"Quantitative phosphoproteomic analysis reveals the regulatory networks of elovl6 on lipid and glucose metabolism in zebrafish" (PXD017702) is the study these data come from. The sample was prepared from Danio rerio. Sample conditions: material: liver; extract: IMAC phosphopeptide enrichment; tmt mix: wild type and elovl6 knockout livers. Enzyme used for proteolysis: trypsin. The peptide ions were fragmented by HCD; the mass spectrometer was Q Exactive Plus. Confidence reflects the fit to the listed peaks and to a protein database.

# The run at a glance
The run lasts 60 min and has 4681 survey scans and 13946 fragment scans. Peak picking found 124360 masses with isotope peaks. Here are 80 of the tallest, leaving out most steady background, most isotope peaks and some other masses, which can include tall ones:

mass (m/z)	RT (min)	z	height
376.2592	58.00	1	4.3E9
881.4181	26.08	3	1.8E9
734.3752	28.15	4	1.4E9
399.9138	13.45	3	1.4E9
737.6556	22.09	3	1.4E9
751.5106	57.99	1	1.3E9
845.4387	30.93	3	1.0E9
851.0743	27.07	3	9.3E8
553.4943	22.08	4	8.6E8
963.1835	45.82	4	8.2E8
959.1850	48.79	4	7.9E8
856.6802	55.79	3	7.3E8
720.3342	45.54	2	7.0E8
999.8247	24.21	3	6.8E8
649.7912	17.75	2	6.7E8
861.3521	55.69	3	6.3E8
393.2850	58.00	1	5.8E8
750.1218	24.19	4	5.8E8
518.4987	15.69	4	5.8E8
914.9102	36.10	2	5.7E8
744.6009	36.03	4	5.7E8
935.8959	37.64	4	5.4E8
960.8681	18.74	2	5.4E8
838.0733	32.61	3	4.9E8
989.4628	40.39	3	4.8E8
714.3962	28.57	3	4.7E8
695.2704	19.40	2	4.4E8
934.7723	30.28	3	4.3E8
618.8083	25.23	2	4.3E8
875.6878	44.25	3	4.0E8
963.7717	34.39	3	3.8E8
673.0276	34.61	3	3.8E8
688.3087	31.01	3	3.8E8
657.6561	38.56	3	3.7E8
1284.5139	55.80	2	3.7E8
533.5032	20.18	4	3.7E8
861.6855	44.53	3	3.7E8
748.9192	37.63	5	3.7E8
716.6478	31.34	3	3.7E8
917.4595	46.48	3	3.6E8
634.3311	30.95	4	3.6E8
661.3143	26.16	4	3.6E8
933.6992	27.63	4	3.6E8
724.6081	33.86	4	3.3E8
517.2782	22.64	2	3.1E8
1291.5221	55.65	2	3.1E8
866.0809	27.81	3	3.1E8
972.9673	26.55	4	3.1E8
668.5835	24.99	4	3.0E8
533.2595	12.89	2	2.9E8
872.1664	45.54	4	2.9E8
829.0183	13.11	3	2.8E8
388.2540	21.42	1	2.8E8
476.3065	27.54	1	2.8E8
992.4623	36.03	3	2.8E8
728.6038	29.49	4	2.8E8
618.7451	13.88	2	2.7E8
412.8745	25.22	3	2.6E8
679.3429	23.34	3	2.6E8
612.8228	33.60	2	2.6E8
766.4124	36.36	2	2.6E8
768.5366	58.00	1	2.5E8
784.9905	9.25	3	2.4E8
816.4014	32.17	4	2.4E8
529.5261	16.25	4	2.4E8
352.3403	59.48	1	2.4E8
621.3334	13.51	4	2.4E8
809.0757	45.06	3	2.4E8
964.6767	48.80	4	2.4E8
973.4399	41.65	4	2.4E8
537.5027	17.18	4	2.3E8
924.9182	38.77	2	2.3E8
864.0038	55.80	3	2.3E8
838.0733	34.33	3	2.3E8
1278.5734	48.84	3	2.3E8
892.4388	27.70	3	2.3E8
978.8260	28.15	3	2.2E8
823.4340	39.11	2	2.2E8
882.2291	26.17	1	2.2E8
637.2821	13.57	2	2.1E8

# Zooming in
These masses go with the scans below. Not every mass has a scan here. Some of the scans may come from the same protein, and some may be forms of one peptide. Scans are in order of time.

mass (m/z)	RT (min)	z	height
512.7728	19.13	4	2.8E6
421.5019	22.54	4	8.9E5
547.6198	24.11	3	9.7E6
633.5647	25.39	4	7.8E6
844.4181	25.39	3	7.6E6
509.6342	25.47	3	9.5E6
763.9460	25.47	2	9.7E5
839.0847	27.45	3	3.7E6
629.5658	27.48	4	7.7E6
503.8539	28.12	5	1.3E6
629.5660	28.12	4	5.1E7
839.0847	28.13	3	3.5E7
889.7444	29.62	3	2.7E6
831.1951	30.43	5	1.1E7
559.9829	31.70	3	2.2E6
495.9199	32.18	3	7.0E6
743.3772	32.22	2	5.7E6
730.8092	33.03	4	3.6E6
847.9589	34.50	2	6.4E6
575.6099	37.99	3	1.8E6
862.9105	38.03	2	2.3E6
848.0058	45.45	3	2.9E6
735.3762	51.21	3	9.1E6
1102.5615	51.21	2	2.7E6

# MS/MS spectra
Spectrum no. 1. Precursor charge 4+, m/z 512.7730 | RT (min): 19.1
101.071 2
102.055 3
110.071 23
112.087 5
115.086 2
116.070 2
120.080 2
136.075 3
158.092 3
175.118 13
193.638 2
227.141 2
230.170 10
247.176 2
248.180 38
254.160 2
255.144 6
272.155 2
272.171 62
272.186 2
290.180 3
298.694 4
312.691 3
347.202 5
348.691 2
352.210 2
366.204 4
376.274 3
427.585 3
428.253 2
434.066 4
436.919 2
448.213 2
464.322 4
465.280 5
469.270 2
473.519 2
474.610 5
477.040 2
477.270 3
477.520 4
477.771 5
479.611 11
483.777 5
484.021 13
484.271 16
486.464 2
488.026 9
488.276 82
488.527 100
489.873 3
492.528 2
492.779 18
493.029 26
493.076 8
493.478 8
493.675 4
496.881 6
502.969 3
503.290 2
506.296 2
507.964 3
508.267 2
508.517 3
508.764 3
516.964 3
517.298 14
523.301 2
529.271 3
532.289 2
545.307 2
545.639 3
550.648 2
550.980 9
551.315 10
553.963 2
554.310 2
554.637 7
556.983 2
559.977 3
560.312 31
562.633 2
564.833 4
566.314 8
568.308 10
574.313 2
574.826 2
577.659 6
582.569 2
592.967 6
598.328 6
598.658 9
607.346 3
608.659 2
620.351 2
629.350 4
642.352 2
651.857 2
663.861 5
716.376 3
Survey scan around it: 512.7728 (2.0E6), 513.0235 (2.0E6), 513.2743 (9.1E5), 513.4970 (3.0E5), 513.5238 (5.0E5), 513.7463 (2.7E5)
Putative peptide: no reliable match

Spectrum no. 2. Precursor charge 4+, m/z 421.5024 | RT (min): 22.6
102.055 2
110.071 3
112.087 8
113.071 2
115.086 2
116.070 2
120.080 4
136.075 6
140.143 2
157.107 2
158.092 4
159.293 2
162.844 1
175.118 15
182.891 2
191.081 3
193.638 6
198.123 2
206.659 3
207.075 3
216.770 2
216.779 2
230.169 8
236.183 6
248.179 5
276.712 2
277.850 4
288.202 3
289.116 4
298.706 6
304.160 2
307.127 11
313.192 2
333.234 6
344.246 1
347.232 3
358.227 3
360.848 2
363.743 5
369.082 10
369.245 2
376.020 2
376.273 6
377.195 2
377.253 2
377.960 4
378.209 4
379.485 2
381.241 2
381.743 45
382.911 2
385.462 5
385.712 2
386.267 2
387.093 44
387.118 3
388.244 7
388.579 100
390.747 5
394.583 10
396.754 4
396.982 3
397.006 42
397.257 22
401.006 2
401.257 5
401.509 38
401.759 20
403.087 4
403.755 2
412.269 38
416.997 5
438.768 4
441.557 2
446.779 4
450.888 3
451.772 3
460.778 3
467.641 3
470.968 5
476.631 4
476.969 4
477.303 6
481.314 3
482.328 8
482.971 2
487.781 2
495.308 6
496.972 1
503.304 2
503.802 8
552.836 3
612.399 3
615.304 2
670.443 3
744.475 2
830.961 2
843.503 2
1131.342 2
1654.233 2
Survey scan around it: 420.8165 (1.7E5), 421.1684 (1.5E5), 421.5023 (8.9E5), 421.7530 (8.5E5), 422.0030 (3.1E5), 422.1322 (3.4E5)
Putative peptide: [+229.1629]-RIPPS[+79.9663]PPPK[+229.1629]R
Conf.: 99%
Competing matches: none close
Source protein: Serine/arginine repetitive matrix protein 1 (srrm1, Q6PEG8)
Annotation: 112.087 = imm. R-NH3; 157.107 = y1-H2O; 158.092 = y1-NH3; 175.118 = y1; 193.638 = b1^2+; 230.169 = whole tag; 298.706 = b3^2+; 347.232 = b4^2+; 363.743 = y4^2+; 381.743 = b5-H3PO4^2+; 386.267 = b1; 397.006 = prec-H3PO4^4+; 397.257 = prec-H3PO4^4+ 13C; 403.755 = y5-NH3^2+; 412.269 = y5^2+; 416.997 = prec-H2O^4+; 446.779 = y6-H3PO4^2+; 482.328 = b2-NH3; 495.308 = y7-H3PO4^2+; 612.399 = y3-NH3

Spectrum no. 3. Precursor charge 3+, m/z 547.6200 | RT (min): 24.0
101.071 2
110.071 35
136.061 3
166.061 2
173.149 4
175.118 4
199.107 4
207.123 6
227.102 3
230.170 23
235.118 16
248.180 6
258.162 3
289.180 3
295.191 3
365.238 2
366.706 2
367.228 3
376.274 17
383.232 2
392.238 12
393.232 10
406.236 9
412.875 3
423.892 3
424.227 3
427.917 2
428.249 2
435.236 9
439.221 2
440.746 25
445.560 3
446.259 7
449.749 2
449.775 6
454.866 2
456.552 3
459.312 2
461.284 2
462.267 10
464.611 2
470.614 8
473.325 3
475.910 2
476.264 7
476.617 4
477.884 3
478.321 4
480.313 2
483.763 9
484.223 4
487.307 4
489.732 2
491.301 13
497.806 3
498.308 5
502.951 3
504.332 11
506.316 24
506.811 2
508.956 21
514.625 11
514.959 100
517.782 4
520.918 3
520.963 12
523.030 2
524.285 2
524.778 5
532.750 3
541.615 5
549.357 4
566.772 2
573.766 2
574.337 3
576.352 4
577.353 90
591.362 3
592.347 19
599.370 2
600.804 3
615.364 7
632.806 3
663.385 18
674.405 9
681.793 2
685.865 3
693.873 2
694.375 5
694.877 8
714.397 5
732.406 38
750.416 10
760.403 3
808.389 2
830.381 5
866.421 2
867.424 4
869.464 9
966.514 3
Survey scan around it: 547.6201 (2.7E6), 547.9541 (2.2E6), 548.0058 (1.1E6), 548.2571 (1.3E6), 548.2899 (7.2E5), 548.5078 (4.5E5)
Putative peptide: [+229.1629]-YLAPHS[+79.9663]ATK[+229.1629]D
Conf.: 99%
Competing matches: none close
Source protein: a variant or close relative of Vitellogenin 5 precursor (vtg5, A0A8M1N6R0)
Annotation: 110.071 = imm. H; 207.123 = internal PH-CO; 230.170 = whole tag; 235.118 = internal PH; 365.238 = a1; 366.706 = y5-H3PO4^2+; 393.232 = b1; 406.236 = b5^2+; 435.236 = y6-H3PO4^2+; 440.746 = b6-H3PO4^2+; 459.312 = internal TK[+229.1629]; 476.264 = b7-H3PO4^2+; 478.321 = a2; 483.763 = y7-H3PO4^2+; 484.223 = y6^2+; 489.732 = b6^2+; 491.301 = y2; 506.316 = b2; 514.959 = prec-H3PO4^3+; 532.750 = y7^2+; 541.615 = prec-H2O^3+; 549.357 = a3; 566.772 = b8-H2O^2+; 574.337 = y3-H2O; 577.353 = b3; 592.347 = y3; 663.385 = y4; 674.405 = b4; 732.406 = y5-H3PO4; 830.381 = y5; 869.464 = y6-H3PO4; 966.514 = y7-H3PO4

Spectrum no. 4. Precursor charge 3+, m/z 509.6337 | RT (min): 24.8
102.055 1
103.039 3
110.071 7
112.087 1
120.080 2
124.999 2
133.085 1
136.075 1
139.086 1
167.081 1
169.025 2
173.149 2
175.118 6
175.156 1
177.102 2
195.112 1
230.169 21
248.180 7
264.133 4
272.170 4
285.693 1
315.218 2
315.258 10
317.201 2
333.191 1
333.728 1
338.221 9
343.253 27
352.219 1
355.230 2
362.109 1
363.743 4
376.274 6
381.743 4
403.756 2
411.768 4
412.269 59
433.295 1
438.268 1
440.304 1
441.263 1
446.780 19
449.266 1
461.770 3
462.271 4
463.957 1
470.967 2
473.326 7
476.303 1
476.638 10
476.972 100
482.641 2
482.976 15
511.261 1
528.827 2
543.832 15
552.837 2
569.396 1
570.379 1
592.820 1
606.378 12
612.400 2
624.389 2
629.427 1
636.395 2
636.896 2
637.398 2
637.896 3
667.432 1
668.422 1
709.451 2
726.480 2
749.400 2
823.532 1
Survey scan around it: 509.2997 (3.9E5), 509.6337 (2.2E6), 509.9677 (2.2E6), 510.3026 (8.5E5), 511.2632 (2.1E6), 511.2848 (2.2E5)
Compared with scan 2, the neutral mass is about 156.10 Da lighter. Recurring here: that scan's y1, y4^2+ and y5^2+.
Putative peptide: [+229.1629]-IPPS[+79.9663]PPPK[+229.1629]R
Conf.: 99%
Competing matches: none close
Source protein: Serine/arginine repetitive matrix protein 1 (srrm1, Q6PEG8)
Annotation: 112.087 = imm. R-NH3; 175.118 = y1; 195.112 = internal PP; 230.169 = whole tag; 315.218 = y3^2+; 315.258 = a1; 343.253 = b1; 355.230 = y4-NH3^2+; 362.109 = internal PPS[+79.9663]; 363.743 = y4^2+; 403.756 = y5-NH3^2+; 412.269 = y5^2+; 440.304 = b2; 446.780 = y6-H3PO4^2+; 476.972 = prec-H3PO4^3+; 543.832 = y8-H3PO4^2+; 592.820 = y8^2+; 606.378 = b4-H3PO4; 612.400 = y3-NH3; 629.427 = y3; 709.451 = y4-NH3; 726.480 = y4; 823.532 = y5

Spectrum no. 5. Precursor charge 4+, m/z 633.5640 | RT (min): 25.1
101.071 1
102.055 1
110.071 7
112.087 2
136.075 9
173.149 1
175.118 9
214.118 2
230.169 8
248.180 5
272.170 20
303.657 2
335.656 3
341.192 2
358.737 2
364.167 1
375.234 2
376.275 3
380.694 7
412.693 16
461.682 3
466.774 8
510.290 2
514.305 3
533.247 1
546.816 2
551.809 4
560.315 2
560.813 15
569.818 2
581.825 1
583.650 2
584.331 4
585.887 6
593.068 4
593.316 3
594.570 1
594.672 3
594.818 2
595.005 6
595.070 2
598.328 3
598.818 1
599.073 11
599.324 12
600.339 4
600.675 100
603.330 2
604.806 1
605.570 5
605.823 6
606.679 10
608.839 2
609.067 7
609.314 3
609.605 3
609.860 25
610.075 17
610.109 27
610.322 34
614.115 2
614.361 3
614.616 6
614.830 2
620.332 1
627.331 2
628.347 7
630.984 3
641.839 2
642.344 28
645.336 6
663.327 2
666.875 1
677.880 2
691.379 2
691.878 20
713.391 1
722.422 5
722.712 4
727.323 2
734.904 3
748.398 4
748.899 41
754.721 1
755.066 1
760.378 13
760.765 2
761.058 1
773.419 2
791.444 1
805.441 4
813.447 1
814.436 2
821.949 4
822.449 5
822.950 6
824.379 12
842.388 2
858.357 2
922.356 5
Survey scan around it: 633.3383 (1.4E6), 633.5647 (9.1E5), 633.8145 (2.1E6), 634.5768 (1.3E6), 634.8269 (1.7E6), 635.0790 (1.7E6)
Putative peptide: [+229.1629]-EK[+229.1629]TDSTYVNIPGHQM[+15.9949]T[+79.9663]R
Conf.: 99%
Competing matches: none close
Source protein: Uncharacterized protein isoform X1 (zgc:198329, A0AC58HGS0)
Annotation: 101.071 = imm. Q; 102.055 = imm. E; 110.071 = imm. H; 112.087 = imm. R-NH3; 136.075 = imm. Y; 175.118 = y1; 230.169 = whole tag; 335.656 = y5-H3PO4^2+; 358.737 = b2^2+; 364.167 = y6-H3PO4^2+; 412.693 = y7-H3PO4^2+; 461.682 = y7^2+; 466.774 = b4^2+; 510.290 = b5^2+; 533.247 = y4-H3PO4; 551.809 = b6-H2O^2+; 560.813 = b6^2+; 609.067 = prec-H3PO4^4+; 609.314 = prec-H3PO4^4+ 13C; 642.344 = b7^2+; 691.878 = b8^2+; 727.323 = y6-H3PO4; 748.899 = b9^2+; 805.441 = b10^2+; 824.379 = y7-H3PO4; 858.357 = y7-CH4SO; 922.356 = y7

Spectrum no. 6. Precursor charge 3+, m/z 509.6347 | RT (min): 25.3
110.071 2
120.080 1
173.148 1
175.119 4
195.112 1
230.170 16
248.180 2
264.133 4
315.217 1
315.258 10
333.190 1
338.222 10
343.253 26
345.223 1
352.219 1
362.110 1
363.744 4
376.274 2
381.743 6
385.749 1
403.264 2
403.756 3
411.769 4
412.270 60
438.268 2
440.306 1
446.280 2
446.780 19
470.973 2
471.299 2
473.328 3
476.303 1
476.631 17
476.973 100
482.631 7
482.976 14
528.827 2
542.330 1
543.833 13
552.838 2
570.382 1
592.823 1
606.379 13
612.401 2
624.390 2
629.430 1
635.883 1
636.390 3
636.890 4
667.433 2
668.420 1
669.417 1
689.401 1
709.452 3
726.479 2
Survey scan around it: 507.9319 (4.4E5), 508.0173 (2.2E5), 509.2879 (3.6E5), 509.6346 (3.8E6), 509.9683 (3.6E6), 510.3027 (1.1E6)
Same precursor as scan 4. Recurring here: that scan's b2, y1, y3, y3^2+, y4, y4^2+, y5^2+ and y8^2+.
Putative peptide: [+229.1629]-IPPS[+79.9663]PPPK[+229.1629]R
Conf.: 99%
Competing matches: none close
Source protein: Serine/arginine repetitive matrix protein 1 (srrm1, Q6PEG8)
Annotation: 175.119 = y1; 195.112 = internal PP; 230.170 = whole tag; 315.217 = y3^2+; 315.258 = a1; 343.253 = b1; 362.110 = internal PPS[+79.9663]; 363.744 = y4^2+; 403.756 = y5-NH3^2+; 412.270 = y5^2+; 440.306 = b2; 446.780 = y6-H3PO4^2+; 476.973 = prec-H3PO4^3+; 543.833 = y8-H3PO4^2+; 592.823 = y8^2+; 606.379 = b4-H3PO4; 612.401 = y3-NH3; 629.430 = y3; 709.452 = y4-NH3; 726.479 = y4

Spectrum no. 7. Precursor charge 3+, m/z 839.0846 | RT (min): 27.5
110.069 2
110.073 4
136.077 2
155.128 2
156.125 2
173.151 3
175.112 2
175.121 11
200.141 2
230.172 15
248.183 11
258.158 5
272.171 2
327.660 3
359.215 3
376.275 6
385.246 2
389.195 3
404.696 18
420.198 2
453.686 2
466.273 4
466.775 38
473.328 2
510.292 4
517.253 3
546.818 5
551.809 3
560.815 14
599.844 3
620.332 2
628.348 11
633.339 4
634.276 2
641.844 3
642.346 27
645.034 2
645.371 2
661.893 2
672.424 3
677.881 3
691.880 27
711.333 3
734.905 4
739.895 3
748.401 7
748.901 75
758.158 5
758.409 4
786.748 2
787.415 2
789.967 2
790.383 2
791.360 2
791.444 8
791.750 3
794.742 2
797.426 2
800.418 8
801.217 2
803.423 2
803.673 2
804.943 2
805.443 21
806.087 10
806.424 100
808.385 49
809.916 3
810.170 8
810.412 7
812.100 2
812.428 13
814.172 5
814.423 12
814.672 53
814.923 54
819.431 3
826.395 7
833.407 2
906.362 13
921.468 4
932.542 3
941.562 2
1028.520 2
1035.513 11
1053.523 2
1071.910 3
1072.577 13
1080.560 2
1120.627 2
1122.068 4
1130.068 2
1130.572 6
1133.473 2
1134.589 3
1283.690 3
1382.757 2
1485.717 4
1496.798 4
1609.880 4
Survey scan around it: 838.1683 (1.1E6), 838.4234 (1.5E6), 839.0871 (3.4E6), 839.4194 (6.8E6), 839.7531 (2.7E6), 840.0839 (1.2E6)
Relative to scan 5, this peptide measures about 15.99 Da lighter. Recurring here: scan 5's b4^2+, b5^2+, b6^2+, b7^2+, b8^2+, b9^2+, b10^2+ and y1. Moved by the same mass, divided by the ion's charge: scan 5's y7 to 906.362, y7^2+ to 453.686.
Putative peptide: [+229.1629]-EK[+229.1629]TDSTYVNIPGHQMT[+79.9663]R
Conf.: 99%
Competing matches: none close
Source protein: Uncharacterized protein isoform X1 (zgc:198329, A0AC58HGS0)
Annotation: 110.073 = imm. H; 136.077 = imm. Y; 175.121 = y1; 258.158 = y2-H3PO4; 327.660 = y5-H3PO4^2+; 359.215 = b1; 389.195 = y3-H3PO4; 404.696 = y7-H3PO4^2+; 420.198 = internal PGHQ; 453.686 = y7^2+; 466.775 = b4^2+; 510.292 = b5^2+; 517.253 = y4-H3PO4; 551.809 = b6-H2O^2+; 560.815 = b6^2+; 633.339 = b7-H2O^2+; 642.346 = b7^2+; 691.880 = b8^2+; 711.333 = y6-H3PO4; 739.895 = b9-H2O^2+; 748.901 = b9^2+; 805.443 = b10^2+; 806.424 = prec-H3PO4^3+; 808.385 = y7-H3PO4; 833.407 = prec-NH3^3+; 906.362 = y7; 921.468 = y8-H3PO4; 932.542 = b4; 1035.513 = y9-H3PO4; 1080.560 = b15^2+; 1120.627 = b6; 1122.068 = b16-H3PO4^2+; 1134.589 = y10-H3PO4; 1283.690 = b7; 1382.757 = b8; 1485.717 = y13-H3PO4; 1496.798 = b9; 1609.880 = b10

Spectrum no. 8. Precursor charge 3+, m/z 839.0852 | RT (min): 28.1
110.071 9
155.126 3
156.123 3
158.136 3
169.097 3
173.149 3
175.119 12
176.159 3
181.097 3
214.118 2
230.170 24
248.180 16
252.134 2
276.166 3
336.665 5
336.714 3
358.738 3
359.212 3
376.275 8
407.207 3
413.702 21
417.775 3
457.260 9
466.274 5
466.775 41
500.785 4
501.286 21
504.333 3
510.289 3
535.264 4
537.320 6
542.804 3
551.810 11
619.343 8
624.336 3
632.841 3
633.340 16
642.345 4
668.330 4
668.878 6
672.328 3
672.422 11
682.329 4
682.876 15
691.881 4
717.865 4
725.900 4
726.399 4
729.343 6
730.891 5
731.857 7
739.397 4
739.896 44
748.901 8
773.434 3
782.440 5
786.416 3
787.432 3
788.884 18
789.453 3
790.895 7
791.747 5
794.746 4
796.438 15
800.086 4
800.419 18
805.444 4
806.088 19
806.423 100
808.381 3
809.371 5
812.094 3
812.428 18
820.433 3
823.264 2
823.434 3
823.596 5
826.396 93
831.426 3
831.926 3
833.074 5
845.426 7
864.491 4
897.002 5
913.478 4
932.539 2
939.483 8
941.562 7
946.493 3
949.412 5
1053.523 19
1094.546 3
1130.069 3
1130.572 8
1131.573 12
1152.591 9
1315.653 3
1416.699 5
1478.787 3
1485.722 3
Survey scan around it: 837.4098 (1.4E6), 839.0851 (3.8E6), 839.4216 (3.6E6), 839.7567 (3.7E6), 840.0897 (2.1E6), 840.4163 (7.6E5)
Same precursor as scan 7. A modification may sit on another residue here, which would move the fragments between the two sites. Recurring here: that scan's b1, b4, b4^2+ and y1.
Putative peptide: [+229.1629]-EK[+229.1629]TDS[+79.9663]TYVNIPGHQMTR
Conf.: 98%
Competing matches: none close
Source protein: Uncharacterized protein isoform X1 (zgc:198329, A0AC58HGS0)
Annotation: 110.071 = imm. H; 175.119 = y1; 214.118 = internal VN; 230.170 = whole tag; 276.166 = y2; 336.665 = y5^2+; 358.738 = b2^2+; 359.212 = b1; 407.207 = y3; 413.702 = y7^2+; 466.775 = b4^2+; 501.286 = b5-H3PO4^2+; 535.264 = y4; 551.810 = b6-H3PO4^2+; 633.340 = b7-H3PO4^2+; 672.328 = y5; 682.329 = b7^2+; 682.876 = b8-H3PO4^2+; 729.343 = y6; 731.857 = b8^2+; 739.896 = b9-H3PO4^2+; 788.884 = b9^2+; 796.438 = b10-H3PO4^2+; 806.423 = prec-H3PO4^3+; 808.381 = y7-H2O; 809.371 = y7-NH3; 826.396 = y7; 833.074 = prec-H2O^3+; 845.426 = b10^2+; 932.539 = b4; 939.483 = y8; 1053.523 = y9; 1152.591 = y10; 1315.653 = y11; 1416.699 = y12; 1478.787 = b9-H3PO4; 1485.722 = y13-H3PO4

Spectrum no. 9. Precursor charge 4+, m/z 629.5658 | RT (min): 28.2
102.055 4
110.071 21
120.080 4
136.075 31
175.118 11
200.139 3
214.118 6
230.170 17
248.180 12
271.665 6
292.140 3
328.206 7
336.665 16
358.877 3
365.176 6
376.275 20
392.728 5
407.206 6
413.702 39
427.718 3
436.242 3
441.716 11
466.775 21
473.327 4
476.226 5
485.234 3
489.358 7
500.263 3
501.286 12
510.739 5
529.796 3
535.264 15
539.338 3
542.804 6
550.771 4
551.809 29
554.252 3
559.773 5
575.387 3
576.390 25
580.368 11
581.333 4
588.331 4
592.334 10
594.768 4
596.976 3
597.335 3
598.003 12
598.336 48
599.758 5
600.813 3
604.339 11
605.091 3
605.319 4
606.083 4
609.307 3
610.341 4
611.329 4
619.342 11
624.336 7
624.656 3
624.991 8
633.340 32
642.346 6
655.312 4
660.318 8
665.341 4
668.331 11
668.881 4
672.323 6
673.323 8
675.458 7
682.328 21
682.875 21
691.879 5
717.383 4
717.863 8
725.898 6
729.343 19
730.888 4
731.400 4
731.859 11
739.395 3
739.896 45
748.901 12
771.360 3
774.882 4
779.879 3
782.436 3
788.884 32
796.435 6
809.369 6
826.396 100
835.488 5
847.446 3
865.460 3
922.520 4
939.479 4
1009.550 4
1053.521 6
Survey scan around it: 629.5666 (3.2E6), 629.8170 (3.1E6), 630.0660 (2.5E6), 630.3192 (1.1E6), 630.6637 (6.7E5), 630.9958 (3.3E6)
Same neutral mass as scan 8, in a different charge state and at about the same time. Recurring here: that scan's y4, y5, y5^2+, y6, y7, y7^2+, y8 and y9.
Putative peptide: [+229.1629]-EK[+229.1629]TDS[+79.9663]TYVNIPGHQMTR
Conf.: 90%
Competing matches: [+229.1629]-EK[+229.1629]TDST[+79.9663]YVNIPGHQMTR [5%]
These differ only in where the modification sits.
Source protein: Uncharacterized protein isoform X1 (zgc:198329, A0AC58HGS0)
Annotation, taking the likeliest candidate: 102.055 = imm. E; 110.071 = imm. H; 136.075 = imm. Y; 175.118 = y1; 214.118 = internal VN; 230.170 = whole tag; 292.140 = internal PGH; 336.665 = y5^2+; 365.176 = y6^2+; 407.206 = y3; 413.702 = y7^2+; 466.775 = b4^2+; 501.286 = b5-H3PO4^2+; 535.264 = y4; 551.809 = b6-H3PO4^2+; 633.340 = b7-H3PO4^2+; 672.323 = y5; 673.323 = b7-H2O^2+; 682.328 = b7^2+; 682.875 = b8-H3PO4^2+; 729.343 = y6; 731.859 = b8^2+; 739.896 = b9-H3PO4^2+; 779.879 = b9-H2O^2+; 788.884 = b9^2+; 796.435 = b10-H3PO4^2+; 809.369 = y7-NH3; 826.396 = y7; 939.479 = y8; 1053.521 = y9

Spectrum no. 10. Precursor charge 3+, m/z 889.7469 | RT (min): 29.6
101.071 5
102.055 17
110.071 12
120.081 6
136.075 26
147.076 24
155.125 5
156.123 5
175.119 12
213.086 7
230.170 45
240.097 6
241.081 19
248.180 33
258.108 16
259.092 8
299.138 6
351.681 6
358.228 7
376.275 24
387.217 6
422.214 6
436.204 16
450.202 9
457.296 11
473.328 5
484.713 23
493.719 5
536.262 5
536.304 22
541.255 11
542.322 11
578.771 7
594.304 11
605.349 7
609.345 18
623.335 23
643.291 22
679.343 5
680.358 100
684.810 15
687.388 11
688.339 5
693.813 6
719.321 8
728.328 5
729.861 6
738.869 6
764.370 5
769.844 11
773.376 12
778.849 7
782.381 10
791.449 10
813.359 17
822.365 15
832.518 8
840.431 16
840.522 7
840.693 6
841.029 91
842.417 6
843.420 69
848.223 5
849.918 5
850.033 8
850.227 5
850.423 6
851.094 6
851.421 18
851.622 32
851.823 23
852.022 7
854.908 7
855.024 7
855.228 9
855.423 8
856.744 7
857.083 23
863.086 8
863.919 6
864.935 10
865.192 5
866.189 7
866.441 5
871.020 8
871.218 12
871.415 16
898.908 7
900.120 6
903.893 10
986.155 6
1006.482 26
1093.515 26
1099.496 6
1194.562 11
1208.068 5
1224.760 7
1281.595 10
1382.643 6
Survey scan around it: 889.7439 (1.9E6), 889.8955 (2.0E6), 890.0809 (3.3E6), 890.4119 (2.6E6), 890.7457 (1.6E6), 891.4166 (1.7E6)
Putative peptide: [+229.1629]-RSS[+79.9663]C[+57.0215]VSLGETSTSYYGSC[+57.0215]K[+229.1629]
Conf.: 55%
Competing matches: [+229.1629]-RS[+79.9663]SC[+57.0215]VSLGETSTSYYGSC[+57.0215]K[+229.1629] [40%]
These differ only in where the modification sits.
Source protein: cGMP-inhibited 3',5'-cyclic phosphodiesterase 3B isoform X1 (pde3b, A0AA70QNB0)
Annotation, taking the likeliest candidate: 102.055 = imm. E; 136.075 = imm. Y; 230.170 = whole tag; 351.681 = b4-H3PO4^2+; 376.275 = y1; 422.214 = y5^2+; 450.202 = b5^2+; 484.713 = b6-H2O^2+; 493.719 = b6^2+; 536.304 = y2; 541.255 = b7-H2O^2+; 542.322 = b3-H3PO4; 578.771 = b8^2+; 594.304 = b9-H3PO4^2+; 623.335 = y3; 643.291 = b9^2+; 680.358 = y4; 684.810 = b10-H2O^2+; 688.339 = b11-H3PO4^2+; 693.813 = b10^2+; 728.328 = b11-H2O^2+; 738.869 = b12-H3PO4^2+; 778.849 = b12-H2O^2+; 782.381 = b13-H3PO4^2+; 822.365 = b13-H2O^2+; 843.420 = y5; 857.083 = prec-H3PO4^3+; 863.919 = b14-H3PO4^2+; 903.893 = b14-H2O^2+; 1006.482 = y6; 1093.515 = y7; 1194.562 = y8; 1281.595 = y9; 1382.643 = y10

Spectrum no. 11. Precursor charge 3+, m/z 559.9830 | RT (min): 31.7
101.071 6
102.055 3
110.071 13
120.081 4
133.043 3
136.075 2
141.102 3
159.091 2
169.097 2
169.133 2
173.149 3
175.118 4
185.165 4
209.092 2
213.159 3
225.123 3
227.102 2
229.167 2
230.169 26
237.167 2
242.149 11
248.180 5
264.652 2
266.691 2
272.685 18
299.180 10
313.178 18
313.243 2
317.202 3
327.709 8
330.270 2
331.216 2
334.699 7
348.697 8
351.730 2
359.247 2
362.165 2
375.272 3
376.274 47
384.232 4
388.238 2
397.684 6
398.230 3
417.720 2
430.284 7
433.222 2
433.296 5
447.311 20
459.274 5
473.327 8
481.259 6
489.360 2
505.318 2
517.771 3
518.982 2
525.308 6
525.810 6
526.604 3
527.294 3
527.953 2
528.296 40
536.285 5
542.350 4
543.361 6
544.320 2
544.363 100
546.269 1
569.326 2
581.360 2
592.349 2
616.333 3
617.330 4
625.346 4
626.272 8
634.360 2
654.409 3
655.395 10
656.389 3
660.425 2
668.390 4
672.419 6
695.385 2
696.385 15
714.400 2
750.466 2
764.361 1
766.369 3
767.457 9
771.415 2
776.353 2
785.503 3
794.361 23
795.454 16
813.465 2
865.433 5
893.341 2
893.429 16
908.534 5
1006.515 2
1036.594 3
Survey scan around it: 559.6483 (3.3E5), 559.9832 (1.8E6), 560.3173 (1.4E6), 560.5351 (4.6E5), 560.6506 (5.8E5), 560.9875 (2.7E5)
Putative peptide: [+229.1629]-TGAS[+79.9663]PAVLQPAK[+229.1629]
Conf.: 99%
Competing matches: none close
Source protein: Glutamine-rich 1 (qrich1, Q4V9P2)
Annotation: 101.071 = imm. Q; 141.102 = internal PA-CO; 169.097 = internal PA; 185.165 = internal VL-CO; 213.159 = internal VL; 230.169 = whole tag; 242.149 = internal LQ; 272.685 = y3^2+; 331.216 = b1; 359.247 = y1-NH3; 376.274 = y1; 388.238 = b2; 430.284 = y2-NH3; 447.311 = y2; 459.274 = b3; 528.296 = b4-H3PO4; 544.363 = y3; 625.346 = b5-H3PO4; 626.272 = b4; 654.409 = y4-H2O; 655.395 = y4-NH3; 672.419 = y4; 696.385 = b6-H3PO4; 766.369 = a6; 776.353 = b6-H2O; 785.503 = y5; 794.361 = b6; 795.454 = b7-H3PO4; 865.433 = a7; 893.429 = b7; 908.534 = b8-H3PO4; 1006.515 = b8; 1036.594 = b9-H3PO4

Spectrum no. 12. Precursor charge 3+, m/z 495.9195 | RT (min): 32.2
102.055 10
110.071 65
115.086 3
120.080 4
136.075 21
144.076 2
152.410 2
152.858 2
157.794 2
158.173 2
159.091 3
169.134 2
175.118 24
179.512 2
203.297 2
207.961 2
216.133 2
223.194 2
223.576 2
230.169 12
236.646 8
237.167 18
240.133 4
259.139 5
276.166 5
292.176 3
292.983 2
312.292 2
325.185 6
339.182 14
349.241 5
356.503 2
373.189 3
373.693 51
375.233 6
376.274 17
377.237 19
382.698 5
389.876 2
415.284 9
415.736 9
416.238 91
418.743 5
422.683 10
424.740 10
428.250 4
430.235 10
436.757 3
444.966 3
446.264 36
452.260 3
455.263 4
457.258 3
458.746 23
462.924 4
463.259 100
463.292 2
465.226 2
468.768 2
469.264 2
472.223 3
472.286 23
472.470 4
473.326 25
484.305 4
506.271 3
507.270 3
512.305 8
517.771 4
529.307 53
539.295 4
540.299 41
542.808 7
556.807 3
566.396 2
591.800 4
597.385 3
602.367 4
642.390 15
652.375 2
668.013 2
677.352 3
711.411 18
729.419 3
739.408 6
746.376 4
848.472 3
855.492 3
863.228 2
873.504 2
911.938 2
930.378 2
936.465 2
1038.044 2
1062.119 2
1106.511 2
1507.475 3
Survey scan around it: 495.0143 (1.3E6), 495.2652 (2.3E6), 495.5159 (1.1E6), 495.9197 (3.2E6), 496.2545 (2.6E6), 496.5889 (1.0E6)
Putative peptide: [+229.1629]-FYHS[+79.9663]LGPVTR
Conf.: 99%
Competing matches: none close
Source protein: Ras-specific guanine nucleotide-releasing factor RalGPS2 (ralgps2, A0A8M1PH81)
Annotation: 110.071 = imm. H; 120.080 = imm. F; 136.075 = imm. Y; 175.118 = y1; 230.169 = whole tag; 236.646 = y4^2+; 259.139 = y2-NH3; 276.166 = y2; 339.182 = b3^2+; 349.241 = a1; 373.693 = b4-H3PO4^2+; 375.233 = y3; 377.237 = b1; 422.683 = b4^2+; 424.740 = y8-H3PO4^2+; 430.235 = b5-H3PO4^2+; 455.263 = y4-NH3; 458.746 = b6-H3PO4^2+; 463.259 = prec-H3PO4^3+; 472.286 = y4; 506.271 = y9-H3PO4^2+; 507.270 = b7-H3PO4^2+; 512.305 = a2; 529.307 = y5; 540.299 = b2; 556.807 = b8-H3PO4^2+; 642.390 = y6; 677.352 = b3; 711.411 = y7-H3PO4; 746.376 = b4-H3PO4; 848.472 = y8-H3PO4

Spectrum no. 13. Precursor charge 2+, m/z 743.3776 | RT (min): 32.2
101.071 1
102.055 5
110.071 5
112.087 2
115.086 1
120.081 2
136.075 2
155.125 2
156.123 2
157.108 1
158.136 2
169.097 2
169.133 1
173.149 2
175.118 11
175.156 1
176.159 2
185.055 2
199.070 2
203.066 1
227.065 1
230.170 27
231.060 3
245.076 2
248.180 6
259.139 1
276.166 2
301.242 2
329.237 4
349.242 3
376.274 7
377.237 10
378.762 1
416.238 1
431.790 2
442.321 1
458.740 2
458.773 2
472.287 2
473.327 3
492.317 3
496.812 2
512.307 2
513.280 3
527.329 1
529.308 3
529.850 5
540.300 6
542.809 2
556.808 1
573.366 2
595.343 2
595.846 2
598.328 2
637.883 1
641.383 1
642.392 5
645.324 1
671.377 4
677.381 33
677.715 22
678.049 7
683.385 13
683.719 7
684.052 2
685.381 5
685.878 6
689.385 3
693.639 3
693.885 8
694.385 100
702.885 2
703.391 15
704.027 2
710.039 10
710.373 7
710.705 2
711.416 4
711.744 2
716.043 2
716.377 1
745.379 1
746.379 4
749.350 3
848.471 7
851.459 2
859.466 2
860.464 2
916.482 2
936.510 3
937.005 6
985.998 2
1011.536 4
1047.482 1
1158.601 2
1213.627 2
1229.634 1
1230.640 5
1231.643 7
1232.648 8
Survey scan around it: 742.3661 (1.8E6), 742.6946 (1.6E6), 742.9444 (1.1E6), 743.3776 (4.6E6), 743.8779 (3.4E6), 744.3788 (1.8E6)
Same neutral mass as scan 12, at another charge and at about the same time. Shared peaks include scan 12's b1, b2, y1, y2, y4, y5 and y6.
Putative peptide: [+229.1629]-FYHS[+79.9663]LGPVTR
Conf.: 99%
Competing matches: none close
Source protein: Ras-specific guanine nucleotide-releasing factor RalGPS2 (ralgps2, A0A8M1PH81)
Annotation: 110.071 = imm. H; 112.087 = imm. R-NH3; 120.081 = imm. F; 136.075 = imm. Y; 157.108 = y1-H2O; 175.118 = y1; 230.170 = whole tag; 259.139 = y2-NH3; 276.166 = y2; 349.242 = a1; 377.237 = b1; 472.287 = y4; 512.307 = a2; 529.308 = y5; 540.300 = b2; 556.808 = b8-H3PO4^2+; 642.392 = y6; 694.385 = prec-H3PO4^2+; 711.416 = y7-H3PO4; 746.379 = b4-H3PO4; 848.471 = y8-H3PO4; 859.466 = b5-H3PO4; 860.464 = b5-H3PO4 13C; 916.482 = b6-H3PO4; 1011.536 = y9-H3PO4

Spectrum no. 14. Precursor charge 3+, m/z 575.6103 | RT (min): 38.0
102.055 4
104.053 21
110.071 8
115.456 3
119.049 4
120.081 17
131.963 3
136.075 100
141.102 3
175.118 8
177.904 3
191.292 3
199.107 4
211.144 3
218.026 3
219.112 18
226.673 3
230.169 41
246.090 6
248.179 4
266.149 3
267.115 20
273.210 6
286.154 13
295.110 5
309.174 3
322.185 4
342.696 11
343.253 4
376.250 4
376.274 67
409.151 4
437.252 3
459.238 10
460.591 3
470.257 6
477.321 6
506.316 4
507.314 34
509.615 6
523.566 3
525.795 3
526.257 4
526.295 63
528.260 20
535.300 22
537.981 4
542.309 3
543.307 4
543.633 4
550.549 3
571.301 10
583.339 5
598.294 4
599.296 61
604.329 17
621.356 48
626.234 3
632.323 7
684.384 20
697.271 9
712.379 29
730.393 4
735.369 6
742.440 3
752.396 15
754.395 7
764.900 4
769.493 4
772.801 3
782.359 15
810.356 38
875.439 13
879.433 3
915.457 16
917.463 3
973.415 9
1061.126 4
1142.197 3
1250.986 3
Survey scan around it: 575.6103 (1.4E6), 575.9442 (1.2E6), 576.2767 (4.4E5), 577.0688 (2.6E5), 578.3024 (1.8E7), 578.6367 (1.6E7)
Putative peptide: [+229.1629]-GGDS[+79.9663]AIYMNMK[+229.1629]
Conf.: 99%
Competing matches: none close
Source protein: Uncharacterized protein isoform X1 (zgc:198329, A0AC58HGS0)
Annotation: 104.053 = imm. M; 136.075 = imm. Y; 230.169 = whole tag; 246.090 = internal MN; 267.115 = internal YM-CO; 295.110 = internal YM; 376.274 = y1; 409.151 = internal YMN; 459.238 = b3; 507.314 = y2; 528.260 = b4-H3PO4; 599.296 = b5-H3PO4; 604.329 = y3-NH3; 621.356 = y3; 626.234 = b4; 697.271 = b5; 712.379 = b6-H3PO4; 735.369 = y4-NH3; 752.396 = y4; 782.359 = a6; 810.356 = b6; 875.439 = b7-H3PO4; 915.457 = y5; 973.415 = b7

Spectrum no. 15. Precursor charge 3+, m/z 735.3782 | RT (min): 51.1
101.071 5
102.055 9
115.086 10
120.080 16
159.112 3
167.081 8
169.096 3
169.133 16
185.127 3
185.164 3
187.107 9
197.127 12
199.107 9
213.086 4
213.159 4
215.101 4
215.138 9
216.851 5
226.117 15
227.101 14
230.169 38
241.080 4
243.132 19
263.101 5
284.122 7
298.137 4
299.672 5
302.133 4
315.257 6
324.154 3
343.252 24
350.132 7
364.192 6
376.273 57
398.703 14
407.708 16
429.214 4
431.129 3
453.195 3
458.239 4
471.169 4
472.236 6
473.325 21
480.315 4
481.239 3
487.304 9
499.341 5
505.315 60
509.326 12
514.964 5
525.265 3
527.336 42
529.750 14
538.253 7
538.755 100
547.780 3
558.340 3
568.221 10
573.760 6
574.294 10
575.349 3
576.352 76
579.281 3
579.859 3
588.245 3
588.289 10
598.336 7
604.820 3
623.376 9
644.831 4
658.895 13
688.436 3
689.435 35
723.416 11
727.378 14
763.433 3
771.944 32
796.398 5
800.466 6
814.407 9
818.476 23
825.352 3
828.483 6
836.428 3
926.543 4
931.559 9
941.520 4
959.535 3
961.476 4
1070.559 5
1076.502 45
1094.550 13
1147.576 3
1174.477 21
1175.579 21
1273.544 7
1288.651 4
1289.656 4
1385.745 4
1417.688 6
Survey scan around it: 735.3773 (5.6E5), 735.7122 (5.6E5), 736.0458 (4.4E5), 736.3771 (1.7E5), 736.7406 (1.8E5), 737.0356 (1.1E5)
Putative peptide: [+42.0106]-S[+79.9663]EK[+229.1629]ESFDVLELAEK[+229.1629]
Conf.: 99%
Competing matches: none close
Source protein: FUN14 domain-containing protein 2 (fundc2, A0A0R4ITL8)
Annotation: 102.055 = imm. E; 120.080 = imm. F; 185.127 = internal LA; 185.164 = internal VL-CO; 187.107 = internal DV-CO; 213.159 = internal VL; 215.101 = internal DV; 215.138 = internal LE-CO; 230.169 = whole tag; 241.080 = b2-H3PO4; 243.132 = internal LE; 263.101 = internal FD; 299.672 = b3-H3PO4^2+; 350.132 = internal SFD; 364.192 = b4-H3PO4^2+; 376.273 = y1; 407.708 = b5-H3PO4^2+; 481.239 = b6-H3PO4^2+; 487.304 = y2-H2O; 505.315 = y2; 538.755 = b7-H3PO4^2+; 558.340 = y3-H2O; 576.352 = y3; 588.289 = b8-H3PO4^2+; 598.336 = b3-H3PO4; 644.831 = b9-H3PO4^2+; 689.435 = y4; 727.378 = b4-H3PO4; 800.466 = y5-H2O; 814.407 = b5-H3PO4; 818.476 = y5; 825.352 = b4; 931.559 = y6; 961.476 = b6-H3PO4; 1076.502 = b7-H3PO4; 1174.477 = b7; 1175.579 = b8-H3PO4; 1273.544 = b8; 1288.651 = b9-H3PO4; 1289.656 = b9-H3PO4 13C; 1417.688 = b10-H3PO4

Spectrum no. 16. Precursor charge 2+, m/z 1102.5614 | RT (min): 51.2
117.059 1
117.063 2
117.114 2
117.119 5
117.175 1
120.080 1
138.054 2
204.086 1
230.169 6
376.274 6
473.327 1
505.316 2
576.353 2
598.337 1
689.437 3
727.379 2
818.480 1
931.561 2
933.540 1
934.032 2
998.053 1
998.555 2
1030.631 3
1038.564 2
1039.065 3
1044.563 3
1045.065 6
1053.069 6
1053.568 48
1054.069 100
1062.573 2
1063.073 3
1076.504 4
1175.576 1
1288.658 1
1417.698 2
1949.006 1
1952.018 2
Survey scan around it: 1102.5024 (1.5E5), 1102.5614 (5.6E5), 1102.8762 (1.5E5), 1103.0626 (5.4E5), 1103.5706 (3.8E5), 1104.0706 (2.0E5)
Same neutral mass as scan 15, at another charge and at about the same time. Recurring here: scan 15's y1, y2, y3, y4, y5 and y6.
Putative peptide: [+42.0106]-S[+79.9663]EK[+229.1629]ESFDVLELAEK[+229.1629]
Conf.: 98%
Competing matches: none close
Source protein: FUN14 domain-containing protein 2 (fundc2, A0A0R4ITL8)
Annotation: 120.080 = imm. F; 230.169 = whole tag; 376.274 = y1; 505.316 = y2; 576.353 = y3; 598.337 = b3-H3PO4; 689.437 = y4; 727.379 = b4-H3PO4; 818.480 = y5; 931.561 = y6; 933.540 = y12^2+; 998.053 = y13^2+; 998.555 = y13^2+ 13C; 1030.631 = y7; 1053.568 = prec-H3PO4^2+; 1054.069 = prec-H3PO4^2+ 13C; 1076.504 = b7-H3PO4; 1175.576 = b8-H3PO4; 1288.658 = b9-H3PO4; 1417.698 = b10-H3PO4

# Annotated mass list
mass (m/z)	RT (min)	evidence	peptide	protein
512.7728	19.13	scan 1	unknown	-
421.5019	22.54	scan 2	[+229.1629]-RIPPS[+79.9663]PPPK[+229.1629]R	srrm1
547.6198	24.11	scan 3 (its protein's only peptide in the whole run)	[+229.1629]-YLAPHS[+79.9663]ATK[+229.1629]D	a variant or close relative of vtg5 (rests on one peptide)
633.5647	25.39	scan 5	[+229.1629]-EK[+229.1629]TDSTYVNIPGHQM[+15.9949]T[+79.9663]R	Uncharacterized protein isoform X1 (A0AC58HGS0)
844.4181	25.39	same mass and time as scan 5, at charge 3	[+229.1629]-EK[+229.1629]TDSTYVNIPGHQM[+15.9949]T[+79.9663]R	Uncharacterized protein isoform X1 (A0AC58HGS0)
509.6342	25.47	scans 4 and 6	[+229.1629]-IPPS[+79.9663]PPPK[+229.1629]R	srrm1
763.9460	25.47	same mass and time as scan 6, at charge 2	[+229.1629]-IPPS[+79.9663]PPPK[+229.1629]R	srrm1
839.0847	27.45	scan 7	[+229.1629]-EK[+229.1629]TDSTYVNIPGHQMT[+79.9663]R	Uncharacterized protein isoform X1 (A0AC58HGS0)
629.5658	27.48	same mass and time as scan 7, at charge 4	[+229.1629]-EK[+229.1629]TDSTYVNIPGHQMT[+79.9663]R	Uncharacterized protein isoform X1 (A0AC58HGS0)
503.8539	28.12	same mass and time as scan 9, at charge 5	[+229.1629]-EK[+229.1629]TDS[+79.9663]TYVNIPGHQMTR (site uncertain)	Uncharacterized protein isoform X1 (A0AC58HGS0)
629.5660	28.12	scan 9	[+229.1629]-EK[+229.1629]TDS[+79.9663]TYVNIPGHQMTR (site uncertain)	Uncharacterized protein isoform X1 (A0AC58HGS0)
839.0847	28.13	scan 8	[+229.1629]-EK[+229.1629]TDS[+79.9663]TYVNIPGHQMTR	Uncharacterized protein isoform X1 (A0AC58HGS0)
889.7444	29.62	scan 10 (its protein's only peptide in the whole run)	[+229.1629]-RSS[+79.9663]C[+57.0215]VSLGETSTSYYGSC[+57.0215]K[+229.1629] (site uncertain)	pde3b (rests on one peptide)
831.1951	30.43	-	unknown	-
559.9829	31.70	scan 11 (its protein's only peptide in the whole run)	[+229.1629]-TGAS[+79.9663]PAVLQPAK[+229.1629]	qrich1 (rests on one peptide)
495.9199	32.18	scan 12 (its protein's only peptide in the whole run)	[+229.1629]-FYHS[+79.9663]LGPVTR	ralgps2 (rests on one peptide)
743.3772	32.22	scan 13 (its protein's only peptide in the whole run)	[+229.1629]-FYHS[+79.9663]LGPVTR	ralgps2 (rests on one peptide)
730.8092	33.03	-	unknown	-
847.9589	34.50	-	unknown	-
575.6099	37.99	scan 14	[+229.1629]-GGDS[+79.9663]AIYMNMK[+229.1629]	Uncharacterized protein isoform X1 (A0AC58HGS0)
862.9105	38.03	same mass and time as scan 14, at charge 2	[+229.1629]-GGDS[+79.9663]AIYMNMK[+229.1629]	Uncharacterized protein isoform X1 (A0AC58HGS0)
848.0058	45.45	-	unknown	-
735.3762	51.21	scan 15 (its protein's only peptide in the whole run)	[+42.0106]-S[+79.9663]EK[+229.1629]ESFDVLELAEK[+229.1629]	fundc2 (rests on one peptide)
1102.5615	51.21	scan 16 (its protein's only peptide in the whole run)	[+42.0106]-S[+79.9663]EK[+229.1629]ESFDVLELAEK[+229.1629]	fundc2 (rests on one peptide)

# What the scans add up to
- Scans 2, 4 and 6: 2 peptides of Serine/arginine repetitive matrix protein 1 (srrm1, Q6PEG8). These scans cover residues 576-585 of its 896 residues.
- Scans 5, 7, 8, 9 and 14: 2 peptides of Uncharacterized protein isoform X1 (zgc:198329, A0AC58HGS0). These scans cover residues 357-373 and 382-392 of its 414 residues.